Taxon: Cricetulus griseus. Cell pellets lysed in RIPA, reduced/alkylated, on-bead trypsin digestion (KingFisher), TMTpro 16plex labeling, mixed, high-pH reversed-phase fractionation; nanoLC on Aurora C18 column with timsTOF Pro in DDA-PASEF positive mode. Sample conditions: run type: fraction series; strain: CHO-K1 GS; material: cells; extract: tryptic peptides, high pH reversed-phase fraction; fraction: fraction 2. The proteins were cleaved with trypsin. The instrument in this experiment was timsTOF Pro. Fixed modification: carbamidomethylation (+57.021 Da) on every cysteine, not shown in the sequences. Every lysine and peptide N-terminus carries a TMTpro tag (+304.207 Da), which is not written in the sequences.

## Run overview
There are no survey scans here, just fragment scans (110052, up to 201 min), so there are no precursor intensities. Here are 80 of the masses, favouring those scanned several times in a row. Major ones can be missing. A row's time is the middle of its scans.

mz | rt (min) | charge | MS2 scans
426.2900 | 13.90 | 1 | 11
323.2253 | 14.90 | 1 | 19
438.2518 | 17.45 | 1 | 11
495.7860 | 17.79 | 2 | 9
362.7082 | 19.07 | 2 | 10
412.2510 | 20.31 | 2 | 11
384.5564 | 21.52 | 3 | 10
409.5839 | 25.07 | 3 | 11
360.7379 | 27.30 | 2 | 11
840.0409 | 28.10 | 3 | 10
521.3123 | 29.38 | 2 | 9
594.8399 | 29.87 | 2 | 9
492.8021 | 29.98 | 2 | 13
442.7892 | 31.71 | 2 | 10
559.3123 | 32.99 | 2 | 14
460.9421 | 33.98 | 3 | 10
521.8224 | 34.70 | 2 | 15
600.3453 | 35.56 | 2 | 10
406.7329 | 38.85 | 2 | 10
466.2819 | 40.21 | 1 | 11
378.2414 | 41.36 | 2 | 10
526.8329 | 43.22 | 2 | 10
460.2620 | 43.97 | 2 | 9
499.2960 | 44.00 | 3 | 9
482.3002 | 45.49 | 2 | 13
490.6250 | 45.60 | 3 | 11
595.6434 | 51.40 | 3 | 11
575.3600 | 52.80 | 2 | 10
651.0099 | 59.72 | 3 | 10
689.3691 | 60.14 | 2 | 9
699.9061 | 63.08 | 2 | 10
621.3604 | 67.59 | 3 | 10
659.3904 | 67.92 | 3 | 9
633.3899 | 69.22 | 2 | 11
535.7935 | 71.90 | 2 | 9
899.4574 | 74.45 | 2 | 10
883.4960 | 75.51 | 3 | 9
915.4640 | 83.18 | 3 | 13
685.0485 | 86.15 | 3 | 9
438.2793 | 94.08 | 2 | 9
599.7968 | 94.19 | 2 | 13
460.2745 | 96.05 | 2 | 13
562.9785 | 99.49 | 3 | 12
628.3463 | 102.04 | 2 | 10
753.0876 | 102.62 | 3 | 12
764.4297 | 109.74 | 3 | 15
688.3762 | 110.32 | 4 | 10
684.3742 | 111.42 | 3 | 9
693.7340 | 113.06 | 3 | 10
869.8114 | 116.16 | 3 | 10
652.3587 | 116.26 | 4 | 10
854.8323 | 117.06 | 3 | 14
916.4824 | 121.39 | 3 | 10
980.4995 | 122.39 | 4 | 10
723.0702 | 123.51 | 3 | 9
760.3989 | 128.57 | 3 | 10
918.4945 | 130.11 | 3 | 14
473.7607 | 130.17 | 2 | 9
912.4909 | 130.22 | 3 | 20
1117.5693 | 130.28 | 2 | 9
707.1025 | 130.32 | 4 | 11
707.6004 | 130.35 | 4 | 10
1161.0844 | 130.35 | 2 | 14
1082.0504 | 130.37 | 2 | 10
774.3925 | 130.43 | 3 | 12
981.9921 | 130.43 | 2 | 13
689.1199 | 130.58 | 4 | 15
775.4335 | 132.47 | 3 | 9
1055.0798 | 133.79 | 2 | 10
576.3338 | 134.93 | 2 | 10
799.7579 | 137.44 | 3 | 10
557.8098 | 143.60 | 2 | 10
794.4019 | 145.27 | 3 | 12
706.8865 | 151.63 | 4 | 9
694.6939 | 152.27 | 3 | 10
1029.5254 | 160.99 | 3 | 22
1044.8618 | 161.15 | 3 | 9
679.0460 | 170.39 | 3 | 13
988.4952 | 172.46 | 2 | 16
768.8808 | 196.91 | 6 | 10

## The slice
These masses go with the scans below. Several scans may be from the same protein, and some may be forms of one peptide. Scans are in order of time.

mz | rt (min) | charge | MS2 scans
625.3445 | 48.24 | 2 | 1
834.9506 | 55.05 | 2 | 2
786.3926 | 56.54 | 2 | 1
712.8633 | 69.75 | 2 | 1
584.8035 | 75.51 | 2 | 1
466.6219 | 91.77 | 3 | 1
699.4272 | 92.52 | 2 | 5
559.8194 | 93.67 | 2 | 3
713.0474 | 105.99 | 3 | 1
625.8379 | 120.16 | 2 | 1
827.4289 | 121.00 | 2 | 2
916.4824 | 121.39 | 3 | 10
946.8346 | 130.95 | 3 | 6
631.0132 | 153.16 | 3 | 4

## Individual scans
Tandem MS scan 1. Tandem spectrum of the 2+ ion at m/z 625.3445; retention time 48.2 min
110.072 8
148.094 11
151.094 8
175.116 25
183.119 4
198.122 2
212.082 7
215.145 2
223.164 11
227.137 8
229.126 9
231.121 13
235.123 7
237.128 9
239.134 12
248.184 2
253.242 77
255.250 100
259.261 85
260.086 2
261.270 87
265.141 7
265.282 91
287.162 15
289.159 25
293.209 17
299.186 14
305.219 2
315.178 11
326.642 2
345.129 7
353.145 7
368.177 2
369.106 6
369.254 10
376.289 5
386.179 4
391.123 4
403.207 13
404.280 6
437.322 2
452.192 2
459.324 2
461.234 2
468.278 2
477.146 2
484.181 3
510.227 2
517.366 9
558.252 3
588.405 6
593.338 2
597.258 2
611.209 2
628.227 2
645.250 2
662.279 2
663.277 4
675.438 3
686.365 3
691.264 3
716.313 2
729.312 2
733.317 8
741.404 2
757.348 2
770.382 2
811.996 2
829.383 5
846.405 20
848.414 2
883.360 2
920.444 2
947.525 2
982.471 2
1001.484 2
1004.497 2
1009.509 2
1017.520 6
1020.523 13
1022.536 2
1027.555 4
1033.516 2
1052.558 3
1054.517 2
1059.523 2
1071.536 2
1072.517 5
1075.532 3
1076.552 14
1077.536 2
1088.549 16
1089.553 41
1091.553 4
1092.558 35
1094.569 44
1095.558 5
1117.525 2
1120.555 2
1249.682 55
Assigned peaks: 175.12 is y1, 289.16 is y2, 376.29 is a1, 386.18 is y3-17, 403.21 is y3, 404.28 is b1, 517.37 is b2, 588.41 is b3, 645.25 is y6-17, 662.28 is y6, 675.44 is b4, 733.32 is y7, 829.38 is y8-17, 846.41 is y8, 1249.68 is prec
Rank 1: VLASGDNNR (fairly confident, 90%)
Source protein: Lysosomal phospholipase A and acyltransferase (Pla2g15, G3HKV9)

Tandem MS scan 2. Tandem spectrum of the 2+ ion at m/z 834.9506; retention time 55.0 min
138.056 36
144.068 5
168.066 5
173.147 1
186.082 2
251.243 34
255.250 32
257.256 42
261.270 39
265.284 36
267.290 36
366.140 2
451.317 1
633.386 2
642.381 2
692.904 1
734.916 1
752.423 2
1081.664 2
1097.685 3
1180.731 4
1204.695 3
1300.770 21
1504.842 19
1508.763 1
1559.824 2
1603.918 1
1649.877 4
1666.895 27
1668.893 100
Assigned peaks: 451.32 is y1, 1668.89 is prec
Rank 1: SEGTTSTSYK (tentative, 60%)
Source protein: Palmitoyltransferase (Zdhhc5, G3HRH7), if the peptide is right

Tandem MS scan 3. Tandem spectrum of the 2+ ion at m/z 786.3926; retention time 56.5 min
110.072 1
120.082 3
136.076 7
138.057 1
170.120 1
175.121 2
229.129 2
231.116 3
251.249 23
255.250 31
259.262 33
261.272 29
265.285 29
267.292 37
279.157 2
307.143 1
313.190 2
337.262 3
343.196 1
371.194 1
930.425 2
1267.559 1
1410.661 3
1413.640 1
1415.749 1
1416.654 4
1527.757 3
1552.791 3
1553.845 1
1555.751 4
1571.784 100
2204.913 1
Assigned peaks: 136.08 is immonium Y, 175.12 is y1, 930.43 is b5, 1571.78 is prec
Rank 1: SYNCTPVSSPR (tentative, 55%)
Source protein: Regulatory-associated protein of mTOR (Rptor, A0A8C2LXW3), if the peptide is right

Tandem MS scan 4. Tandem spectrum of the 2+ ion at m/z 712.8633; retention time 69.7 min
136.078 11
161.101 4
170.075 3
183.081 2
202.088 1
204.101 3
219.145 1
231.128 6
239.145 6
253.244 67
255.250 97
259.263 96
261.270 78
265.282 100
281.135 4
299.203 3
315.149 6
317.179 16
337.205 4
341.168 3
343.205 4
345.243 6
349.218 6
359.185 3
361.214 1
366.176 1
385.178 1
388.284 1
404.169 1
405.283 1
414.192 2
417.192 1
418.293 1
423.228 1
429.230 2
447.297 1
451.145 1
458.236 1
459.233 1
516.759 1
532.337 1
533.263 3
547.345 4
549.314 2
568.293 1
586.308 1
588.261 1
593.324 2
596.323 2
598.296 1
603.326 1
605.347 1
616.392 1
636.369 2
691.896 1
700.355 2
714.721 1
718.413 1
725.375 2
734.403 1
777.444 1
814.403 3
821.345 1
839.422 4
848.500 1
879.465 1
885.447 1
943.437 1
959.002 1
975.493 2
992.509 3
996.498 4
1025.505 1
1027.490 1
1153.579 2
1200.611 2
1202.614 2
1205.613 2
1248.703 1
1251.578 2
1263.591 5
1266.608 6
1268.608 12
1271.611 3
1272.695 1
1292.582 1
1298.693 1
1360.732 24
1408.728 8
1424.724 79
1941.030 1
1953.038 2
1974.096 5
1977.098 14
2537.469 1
Assigned peaks: 136.08 is immonium Y, 405.28 is a1, 586.31 is y4, 700.36 is y5, 725.38 is b3, 839.42 is b4, 1025.51 is b5, 1153.58 is b6, 1424.72 is prec
Rank 1: QYENWQPR (fairly confident, 90%)
Source protein: Regulatory-associated protein of mTOR (Rptor, A0A8C2LXW3)

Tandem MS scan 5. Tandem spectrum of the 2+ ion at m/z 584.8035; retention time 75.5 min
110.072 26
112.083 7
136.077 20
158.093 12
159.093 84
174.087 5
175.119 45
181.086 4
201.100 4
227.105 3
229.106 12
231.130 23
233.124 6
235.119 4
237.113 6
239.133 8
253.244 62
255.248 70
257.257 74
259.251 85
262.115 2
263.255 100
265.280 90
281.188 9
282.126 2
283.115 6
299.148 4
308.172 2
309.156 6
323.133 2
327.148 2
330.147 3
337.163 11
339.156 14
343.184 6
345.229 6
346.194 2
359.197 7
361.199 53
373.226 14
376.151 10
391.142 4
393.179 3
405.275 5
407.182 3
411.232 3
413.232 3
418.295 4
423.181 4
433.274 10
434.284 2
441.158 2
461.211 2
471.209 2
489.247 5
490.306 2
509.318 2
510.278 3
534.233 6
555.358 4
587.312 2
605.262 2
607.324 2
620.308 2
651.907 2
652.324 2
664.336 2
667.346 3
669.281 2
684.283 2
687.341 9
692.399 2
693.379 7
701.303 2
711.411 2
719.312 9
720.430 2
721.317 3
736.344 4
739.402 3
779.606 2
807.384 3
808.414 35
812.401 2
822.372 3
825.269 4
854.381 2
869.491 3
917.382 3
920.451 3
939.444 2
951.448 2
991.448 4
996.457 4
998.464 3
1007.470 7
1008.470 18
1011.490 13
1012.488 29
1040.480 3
Assigned peaks: 136.08 is immonium Y, 158.09 is y1-17, 159.09 is immonium W, 175.12 is y1, 361.20 is y2, 376.15 is int PYD, 405.28 is a2, 433.27 is b2, 719.31 is y5-17, 736.34 is y5, 807.38 is y6, 808.41 is b5
Rank 1: GAPYDWR (fairly confident, 95%)
Source protein: Lysosomal phospholipase A and acyltransferase (Pla2g15, G3HKV9)

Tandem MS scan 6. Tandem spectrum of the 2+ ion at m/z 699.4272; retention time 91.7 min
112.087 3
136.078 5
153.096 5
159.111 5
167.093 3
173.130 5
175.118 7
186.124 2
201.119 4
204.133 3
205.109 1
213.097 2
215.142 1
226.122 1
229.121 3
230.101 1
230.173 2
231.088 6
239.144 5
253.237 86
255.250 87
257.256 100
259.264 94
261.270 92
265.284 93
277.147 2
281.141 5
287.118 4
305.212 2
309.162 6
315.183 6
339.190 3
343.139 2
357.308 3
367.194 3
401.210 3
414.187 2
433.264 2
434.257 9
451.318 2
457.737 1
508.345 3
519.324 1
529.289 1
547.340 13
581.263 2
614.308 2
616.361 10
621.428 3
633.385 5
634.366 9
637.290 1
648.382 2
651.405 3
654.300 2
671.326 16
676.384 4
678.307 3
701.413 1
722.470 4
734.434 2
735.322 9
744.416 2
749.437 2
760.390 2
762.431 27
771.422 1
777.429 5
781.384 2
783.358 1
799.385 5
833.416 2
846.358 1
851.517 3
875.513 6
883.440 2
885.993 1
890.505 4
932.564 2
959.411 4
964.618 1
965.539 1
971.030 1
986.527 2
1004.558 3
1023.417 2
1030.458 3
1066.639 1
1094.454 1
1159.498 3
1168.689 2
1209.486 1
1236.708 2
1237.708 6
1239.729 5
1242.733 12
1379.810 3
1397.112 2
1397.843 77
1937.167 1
Assigned peaks: 305.21 is tag ion, 434.26 is b1, 451.32 is y1, 508.35 is y2, 547.34 is b2, 621.43 is y3, 648.38 is a3, 676.38 is b3, 722.47 is y4, 749.44 is a4, 777.43 is b4, 851.52 is y5, 890.51 is b5, 964.62 is y6, 1397.84 is prec
Rank 1: ELETLGK (fairly confident, 90%)
Source protein: rRNA-processing protein UTP23 homolog (Utp23, A0A9J7GKY6)

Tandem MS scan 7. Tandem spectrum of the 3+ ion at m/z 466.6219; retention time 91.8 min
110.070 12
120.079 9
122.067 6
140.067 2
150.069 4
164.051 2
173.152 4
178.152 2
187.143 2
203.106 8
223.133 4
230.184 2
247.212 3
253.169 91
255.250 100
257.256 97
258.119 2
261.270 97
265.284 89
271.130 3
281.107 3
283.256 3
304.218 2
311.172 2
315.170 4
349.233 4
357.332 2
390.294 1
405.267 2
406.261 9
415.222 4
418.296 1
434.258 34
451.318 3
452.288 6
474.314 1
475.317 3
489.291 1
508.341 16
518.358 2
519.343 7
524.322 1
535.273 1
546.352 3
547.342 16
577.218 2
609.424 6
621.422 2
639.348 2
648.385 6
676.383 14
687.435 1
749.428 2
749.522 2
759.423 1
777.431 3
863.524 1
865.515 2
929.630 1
Same neutral mass as scan 6, in a different charge state and at about the same time. The peaks in common include scan 6's b1, b2, b3, b4, y1, y2 and y3.
Assigned peaks: 406.26 is a1, 434.26 is b1, 451.32 is y1, 508.34 is y2, 519.34 is a2, 547.34 is b2, 621.42 is y3, 648.39 is a3, 676.38 is b3, 759.42 is b4-18, 777.43 is b4
Rank 1: ELETLGK (confident, 99%)
Source protein: rRNA-processing protein UTP23 homolog (Utp23, A0A9J7GKY6)

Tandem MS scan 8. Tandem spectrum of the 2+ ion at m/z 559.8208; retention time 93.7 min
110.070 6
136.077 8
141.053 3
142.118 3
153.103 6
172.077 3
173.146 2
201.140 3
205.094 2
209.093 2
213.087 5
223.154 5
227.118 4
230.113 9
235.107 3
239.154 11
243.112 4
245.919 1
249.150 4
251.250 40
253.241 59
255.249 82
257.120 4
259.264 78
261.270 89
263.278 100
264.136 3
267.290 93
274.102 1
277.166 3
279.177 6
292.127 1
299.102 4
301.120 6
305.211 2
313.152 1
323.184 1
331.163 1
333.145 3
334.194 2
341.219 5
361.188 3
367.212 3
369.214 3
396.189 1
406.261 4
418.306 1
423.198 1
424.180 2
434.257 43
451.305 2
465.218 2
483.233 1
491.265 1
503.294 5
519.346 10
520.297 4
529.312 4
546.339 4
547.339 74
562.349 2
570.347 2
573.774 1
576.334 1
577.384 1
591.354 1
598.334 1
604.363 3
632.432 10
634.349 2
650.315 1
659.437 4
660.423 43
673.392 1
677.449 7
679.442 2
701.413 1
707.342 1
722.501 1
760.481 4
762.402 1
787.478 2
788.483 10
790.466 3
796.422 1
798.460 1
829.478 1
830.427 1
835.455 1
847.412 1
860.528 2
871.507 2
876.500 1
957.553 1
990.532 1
Assigned peaks: nothing assigned
Rank 1: none found

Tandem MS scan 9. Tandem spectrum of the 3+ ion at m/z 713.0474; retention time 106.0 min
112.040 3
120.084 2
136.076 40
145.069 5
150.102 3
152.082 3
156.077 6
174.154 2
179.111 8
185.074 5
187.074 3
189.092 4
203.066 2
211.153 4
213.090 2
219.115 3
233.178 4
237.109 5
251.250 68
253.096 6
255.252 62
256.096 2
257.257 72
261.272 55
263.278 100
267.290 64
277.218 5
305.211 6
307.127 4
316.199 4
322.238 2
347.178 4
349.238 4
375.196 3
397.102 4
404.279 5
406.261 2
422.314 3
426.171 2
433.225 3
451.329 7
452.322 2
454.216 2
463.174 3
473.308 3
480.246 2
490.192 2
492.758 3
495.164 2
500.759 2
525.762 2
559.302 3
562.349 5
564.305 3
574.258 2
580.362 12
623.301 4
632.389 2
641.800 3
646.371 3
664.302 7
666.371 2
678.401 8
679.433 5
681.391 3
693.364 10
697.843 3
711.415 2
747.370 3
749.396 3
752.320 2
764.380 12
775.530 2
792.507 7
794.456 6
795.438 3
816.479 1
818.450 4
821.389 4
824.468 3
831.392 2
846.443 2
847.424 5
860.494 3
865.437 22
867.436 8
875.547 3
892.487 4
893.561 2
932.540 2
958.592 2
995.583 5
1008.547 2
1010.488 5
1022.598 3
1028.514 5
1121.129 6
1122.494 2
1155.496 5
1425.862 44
Assigned peaks: 136.08 is immonium Y, 404.28 is b1, 562.35 is y2-18, 564.31 is b2, 580.36 is y2, 679.43 is y3, 693.36 is b3, 764.38 is b4, 792.51 is y4, 847.42 is b5-18, 865.44 is b5, 867.44 is y12^2+, 875.55 is y5-18, 893.56 is y5, 1010.49 is b6-18, 1028.51 is b6
Rank 1: VCEATYDTTLVEK (confident, 99%)
Source protein: protein-tyrosine-phosphatase (Ptp4a1, A0A8C2N686)

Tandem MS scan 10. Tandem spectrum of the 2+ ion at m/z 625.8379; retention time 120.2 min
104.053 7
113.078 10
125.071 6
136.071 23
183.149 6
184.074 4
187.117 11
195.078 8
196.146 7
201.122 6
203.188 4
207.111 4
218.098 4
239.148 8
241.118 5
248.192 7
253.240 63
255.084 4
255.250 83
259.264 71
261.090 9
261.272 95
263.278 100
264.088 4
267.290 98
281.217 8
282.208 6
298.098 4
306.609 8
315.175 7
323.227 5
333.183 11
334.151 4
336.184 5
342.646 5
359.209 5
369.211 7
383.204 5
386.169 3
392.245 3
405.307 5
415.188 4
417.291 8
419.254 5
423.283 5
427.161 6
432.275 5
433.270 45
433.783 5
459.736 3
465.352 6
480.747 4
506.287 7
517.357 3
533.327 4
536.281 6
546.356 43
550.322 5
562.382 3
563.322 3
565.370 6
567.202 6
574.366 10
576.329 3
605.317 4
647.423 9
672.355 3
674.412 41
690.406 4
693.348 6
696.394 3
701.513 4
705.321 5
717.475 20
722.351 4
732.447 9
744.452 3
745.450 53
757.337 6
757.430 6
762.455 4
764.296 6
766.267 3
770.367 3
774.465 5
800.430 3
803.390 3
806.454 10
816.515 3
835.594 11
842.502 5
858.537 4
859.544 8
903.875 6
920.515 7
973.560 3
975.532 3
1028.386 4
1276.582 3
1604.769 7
Assigned peaks: 104.05 is immonium M, 261.09 is y2-17, 433.27 is b2, 546.36 is b3, 674.41 is b4, 705.32 is y6, 745.45 is b5, 858.54 is b6, 973.56 is b7
Rank 1: GALQAIDQM (confident, 98%)
Source protein: 2-hydroxyacyl-CoA lyase 2 (Ilvbl, A0A061I2U9)

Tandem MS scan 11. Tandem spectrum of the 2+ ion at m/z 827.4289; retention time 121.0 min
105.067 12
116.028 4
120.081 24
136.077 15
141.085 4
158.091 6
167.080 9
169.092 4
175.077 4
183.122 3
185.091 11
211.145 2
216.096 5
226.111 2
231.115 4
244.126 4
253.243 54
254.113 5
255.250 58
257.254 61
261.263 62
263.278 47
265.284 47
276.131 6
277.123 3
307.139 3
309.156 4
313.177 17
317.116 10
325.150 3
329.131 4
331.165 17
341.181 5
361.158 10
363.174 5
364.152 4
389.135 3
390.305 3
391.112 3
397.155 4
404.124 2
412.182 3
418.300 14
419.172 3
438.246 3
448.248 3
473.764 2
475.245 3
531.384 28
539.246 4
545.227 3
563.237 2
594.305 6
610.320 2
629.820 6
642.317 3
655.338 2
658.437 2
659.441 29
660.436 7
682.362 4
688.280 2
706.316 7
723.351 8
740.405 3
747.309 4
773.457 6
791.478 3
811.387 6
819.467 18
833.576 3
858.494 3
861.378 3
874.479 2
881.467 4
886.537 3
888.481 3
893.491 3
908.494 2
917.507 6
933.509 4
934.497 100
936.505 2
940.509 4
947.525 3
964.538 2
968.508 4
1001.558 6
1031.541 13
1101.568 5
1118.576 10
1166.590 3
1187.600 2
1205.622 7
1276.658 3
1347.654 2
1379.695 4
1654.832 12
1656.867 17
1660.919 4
Assigned peaks: nothing assigned
Rank 1: not identified

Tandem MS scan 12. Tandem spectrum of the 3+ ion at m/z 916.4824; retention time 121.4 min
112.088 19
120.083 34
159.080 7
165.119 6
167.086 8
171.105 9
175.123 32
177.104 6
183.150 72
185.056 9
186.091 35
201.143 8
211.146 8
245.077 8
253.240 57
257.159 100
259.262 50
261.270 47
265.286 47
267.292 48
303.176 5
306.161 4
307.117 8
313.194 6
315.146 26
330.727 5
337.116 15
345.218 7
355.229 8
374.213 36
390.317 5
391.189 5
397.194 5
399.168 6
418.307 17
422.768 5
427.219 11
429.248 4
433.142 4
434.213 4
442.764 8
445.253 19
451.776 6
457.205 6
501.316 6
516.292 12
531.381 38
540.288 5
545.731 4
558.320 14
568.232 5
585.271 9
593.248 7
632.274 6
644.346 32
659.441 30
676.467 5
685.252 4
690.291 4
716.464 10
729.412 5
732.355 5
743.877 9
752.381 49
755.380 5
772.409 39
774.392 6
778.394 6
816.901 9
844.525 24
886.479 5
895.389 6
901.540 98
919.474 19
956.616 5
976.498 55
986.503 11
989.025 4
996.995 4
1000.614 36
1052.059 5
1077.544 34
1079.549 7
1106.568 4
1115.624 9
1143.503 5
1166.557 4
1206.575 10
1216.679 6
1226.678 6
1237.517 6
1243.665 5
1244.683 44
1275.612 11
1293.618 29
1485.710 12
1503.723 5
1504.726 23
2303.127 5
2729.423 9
Assigned peaks: 112.09 is immonium R-17, 120.08 is immonium F, 183.15 is int PL-28, 211.15 is int PL, 245.08 is int DE, 303.18 is y3, 374.21 is y4, 427.22 is int EPLS, 445.25 is y5, 516.29 is y6, 531.38 is b2, 644.35 is y7, 659.44 is b3, 716.46 is b4, 743.88 is y15-17^2+, 752.38 is y15^2+, 755.38 is y8-17, 772.41 is y8, 816.90 is y16^2+, 844.53 is b5, 901.54 is b6, 919.47 is y9, 976.50 is y10, 1000.61 is b7, 1077.54 is y11, 1115.62 is b8, 1206.58 is y12, 1216.68 is a9, 1226.68 is b9-18, 1244.68 is b9, 1275.61 is y13-18, 1293.62 is y13
Rank 1: IIQGQGVDEPLSETGFQQAAAAGR (confident, 99%)
Source protein: Fructose-2,6-bisphosphatase TIGAR (Tigar, G3GUK0)

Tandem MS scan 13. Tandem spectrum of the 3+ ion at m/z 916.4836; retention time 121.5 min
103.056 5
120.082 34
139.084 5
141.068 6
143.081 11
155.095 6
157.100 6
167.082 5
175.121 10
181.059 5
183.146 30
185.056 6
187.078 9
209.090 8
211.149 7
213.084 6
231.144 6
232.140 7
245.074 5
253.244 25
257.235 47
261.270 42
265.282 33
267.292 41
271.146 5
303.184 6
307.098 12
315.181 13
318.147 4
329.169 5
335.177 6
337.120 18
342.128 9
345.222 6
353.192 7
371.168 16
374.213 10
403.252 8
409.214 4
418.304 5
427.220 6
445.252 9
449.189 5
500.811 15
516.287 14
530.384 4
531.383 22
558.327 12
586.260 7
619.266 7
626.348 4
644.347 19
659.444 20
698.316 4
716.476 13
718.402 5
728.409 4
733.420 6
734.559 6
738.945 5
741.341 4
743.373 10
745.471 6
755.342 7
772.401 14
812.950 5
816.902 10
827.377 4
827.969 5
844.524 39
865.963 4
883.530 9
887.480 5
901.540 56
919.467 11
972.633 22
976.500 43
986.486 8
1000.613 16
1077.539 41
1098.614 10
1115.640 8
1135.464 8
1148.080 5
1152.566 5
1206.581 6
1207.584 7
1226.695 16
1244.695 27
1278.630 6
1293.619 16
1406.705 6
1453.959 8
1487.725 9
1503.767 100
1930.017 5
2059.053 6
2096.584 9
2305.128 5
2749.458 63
Same precursor as scan 12 and at about the same time. The peaks in common include that scan's y7, y8, y9, y10, y11, y12, y13 and y16^2+.
Assigned peaks: 120.08 is immonium F, 143.08 is int AA, 175.12 is y1, 232.14 is y2, 342.13 is int DEP, 371.17 is int QGQG, 374.21 is y4, 418.30 is b1, 427.22 is int EPLS, 445.25 is y5, 516.29 is y6, 531.38 is b2, 644.35 is y7, 659.44 is b3, 716.48 is b4, 743.37 is y15-18^2+, 772.40 is y8, 816.90 is y16^2+, 844.52 is b5, 883.53 is b6-18, 901.54 is b6, 919.47 is y9, 976.50 is y10, 1000.61 is b7, 1077.54 is y11, 1098.61 is b8-17, 1115.64 is b8, 1206.58 is y12, 1207.58 is y12 isotope, 1244.70 is b9, 1293.62 is y13, 1406.71 is y14, 1503.77 is y15
Rank 1: IIQGQGVDEPLSETGFQQAAAAGR (confident, 99%)
Source protein: Fructose-2,6-bisphosphatase TIGAR (Tigar, G3GUK0)

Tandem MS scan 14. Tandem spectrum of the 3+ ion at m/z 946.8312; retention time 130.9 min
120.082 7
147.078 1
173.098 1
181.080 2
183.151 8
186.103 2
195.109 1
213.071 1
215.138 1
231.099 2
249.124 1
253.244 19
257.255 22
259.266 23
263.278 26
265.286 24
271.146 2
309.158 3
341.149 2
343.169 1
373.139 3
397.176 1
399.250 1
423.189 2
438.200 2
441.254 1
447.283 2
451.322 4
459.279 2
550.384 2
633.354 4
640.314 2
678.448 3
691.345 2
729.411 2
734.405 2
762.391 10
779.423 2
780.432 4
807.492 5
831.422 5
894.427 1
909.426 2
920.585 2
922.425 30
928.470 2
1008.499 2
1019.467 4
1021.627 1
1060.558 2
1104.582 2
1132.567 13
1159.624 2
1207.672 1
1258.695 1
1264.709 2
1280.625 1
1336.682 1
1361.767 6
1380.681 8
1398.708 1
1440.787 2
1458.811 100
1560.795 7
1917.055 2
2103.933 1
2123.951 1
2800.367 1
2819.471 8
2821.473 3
Assigned peaks: 120.08 is immonium F, 215.14 is int TL, 231.10 is int ET, 249.12 is int FT, 309.16 is int PPGG, 341.15 is int PGGE, 438.20 is int PPGGE, 447.28 is b2, 451.32 is y1, 550.38 is y2, 633.35 is b4, 678.45 is y3, 734.41 is a5, 762.39 is b5, 780.43 is y12^2+, 807.49 is y4, 894.43 is a6, 920.59 is y5, 922.43 is b6, 1019.47 is b7, 1021.63 is y6, 1132.57 is b8, 1207.67 is y8, 1264.71 is y9, 1361.77 is y10, 1380.68 is b10, 1440.79 is y11-18, 1458.81 is y11, 1917.06 is y15
Rank 1: AAGEECPLFTPPGGETLEQVK (confident, 99%)
Source protein: Fructose-2,6-bisphosphatase TIGAR (Tigar, G3GUK0)

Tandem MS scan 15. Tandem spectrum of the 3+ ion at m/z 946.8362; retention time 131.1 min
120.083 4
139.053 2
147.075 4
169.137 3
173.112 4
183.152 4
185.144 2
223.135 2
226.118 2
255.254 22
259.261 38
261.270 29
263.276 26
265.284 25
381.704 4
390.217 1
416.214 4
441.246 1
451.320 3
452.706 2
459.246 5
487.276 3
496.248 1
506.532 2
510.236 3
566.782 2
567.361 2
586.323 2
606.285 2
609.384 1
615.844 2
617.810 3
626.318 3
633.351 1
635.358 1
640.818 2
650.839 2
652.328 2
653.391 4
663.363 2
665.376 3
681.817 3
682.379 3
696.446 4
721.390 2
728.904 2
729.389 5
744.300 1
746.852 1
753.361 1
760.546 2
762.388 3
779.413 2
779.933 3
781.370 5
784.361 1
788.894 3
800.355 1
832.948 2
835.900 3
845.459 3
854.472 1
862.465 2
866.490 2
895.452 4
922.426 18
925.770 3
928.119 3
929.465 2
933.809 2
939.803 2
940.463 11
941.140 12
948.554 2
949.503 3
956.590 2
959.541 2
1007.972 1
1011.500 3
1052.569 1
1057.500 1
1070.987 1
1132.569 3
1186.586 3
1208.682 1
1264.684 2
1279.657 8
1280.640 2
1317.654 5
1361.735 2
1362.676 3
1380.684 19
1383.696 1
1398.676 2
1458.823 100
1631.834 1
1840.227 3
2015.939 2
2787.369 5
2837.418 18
Same precursor as scan 14 and at about the same time. Shared peaks include that scan's b4, b5, b6, b8, b10, y1, y9 and y11.
Assigned peaks: 120.08 is immonium F, 451.32 is y1, 633.35 is b4, 721.39 is y11-17^2+, 762.39 is b5, 845.46 is y13-17^2+, 922.43 is b6, 941.14 is prec-17^3+, 1132.57 is b8, 1264.68 is y9, 1361.74 is y10, 1362.68 is b10-18, 1380.68 is b10, 1458.82 is y11, 1631.83 is b13
Rank 1: AAGEECPLFTPPGGETLEQVK (fairly confident, 90%)
Source protein: Fructose-2,6-bisphosphatase TIGAR (Tigar, G3GUK0)

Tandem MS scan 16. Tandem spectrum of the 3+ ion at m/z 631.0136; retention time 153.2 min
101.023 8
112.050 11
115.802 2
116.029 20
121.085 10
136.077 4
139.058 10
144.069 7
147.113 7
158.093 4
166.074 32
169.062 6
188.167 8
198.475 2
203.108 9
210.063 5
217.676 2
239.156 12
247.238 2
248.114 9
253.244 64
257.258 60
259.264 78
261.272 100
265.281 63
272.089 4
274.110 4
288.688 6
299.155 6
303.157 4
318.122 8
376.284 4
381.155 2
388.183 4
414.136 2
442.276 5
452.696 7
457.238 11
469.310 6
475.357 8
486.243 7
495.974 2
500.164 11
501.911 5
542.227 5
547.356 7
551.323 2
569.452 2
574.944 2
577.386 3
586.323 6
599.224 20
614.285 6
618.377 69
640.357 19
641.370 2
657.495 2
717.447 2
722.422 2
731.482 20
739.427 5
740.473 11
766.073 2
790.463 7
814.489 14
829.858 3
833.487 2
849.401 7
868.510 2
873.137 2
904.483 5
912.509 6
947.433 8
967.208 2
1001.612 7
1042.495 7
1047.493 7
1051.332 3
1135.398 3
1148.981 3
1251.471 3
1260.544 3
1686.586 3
Assigned peaks: nothing assigned
Rank 1: no reliable match

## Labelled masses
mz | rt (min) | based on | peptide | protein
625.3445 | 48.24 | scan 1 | VLASGDNNR | Pla2g15
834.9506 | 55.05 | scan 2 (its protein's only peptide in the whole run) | SEGTTSTSYK (uncertain) | Zdhhc5, if the peptide is right (rests on one peptide)
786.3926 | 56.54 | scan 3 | SYNCTPVSSPR (uncertain) | Rptor, if the peptide is right
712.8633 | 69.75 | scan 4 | QYENWQPR | Rptor
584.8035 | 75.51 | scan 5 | GAPYDWR | Pla2g15
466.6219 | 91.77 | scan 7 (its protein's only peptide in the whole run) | ELETLGK | Utp23 (rests on one peptide)
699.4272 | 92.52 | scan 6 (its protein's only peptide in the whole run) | ELETLGK | Utp23 (rests on one peptide)
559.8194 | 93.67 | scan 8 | unknown | -
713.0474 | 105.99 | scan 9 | VCEATYDTTLVEK | Ptp4a1
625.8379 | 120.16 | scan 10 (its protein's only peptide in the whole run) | GALQAIDQM | Ilvbl (rests on one peptide)
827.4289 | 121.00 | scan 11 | unknown | -
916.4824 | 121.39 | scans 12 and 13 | IIQGQGVDEPLSETGFQQAAAAGR | Tigar
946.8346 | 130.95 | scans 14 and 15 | AAGEECPLFTPPGGETLEQVK | Tigar
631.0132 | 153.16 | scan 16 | unknown | -

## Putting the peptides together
- Scans 1 and 5: 2 peptides of Lysosomal phospholipase A and acyltransferase (Pla2g15, G3HKV9). These scans cover residues 158-164 and 239-247 of its 412 residues.
- Scans 12, 13, 14 and 15: 2 peptides of Fructose-2,6-bisphosphatase TIGAR (Tigar, G3GUK0). These scans cover residues 21-44 and 109-129 of its 266 residues.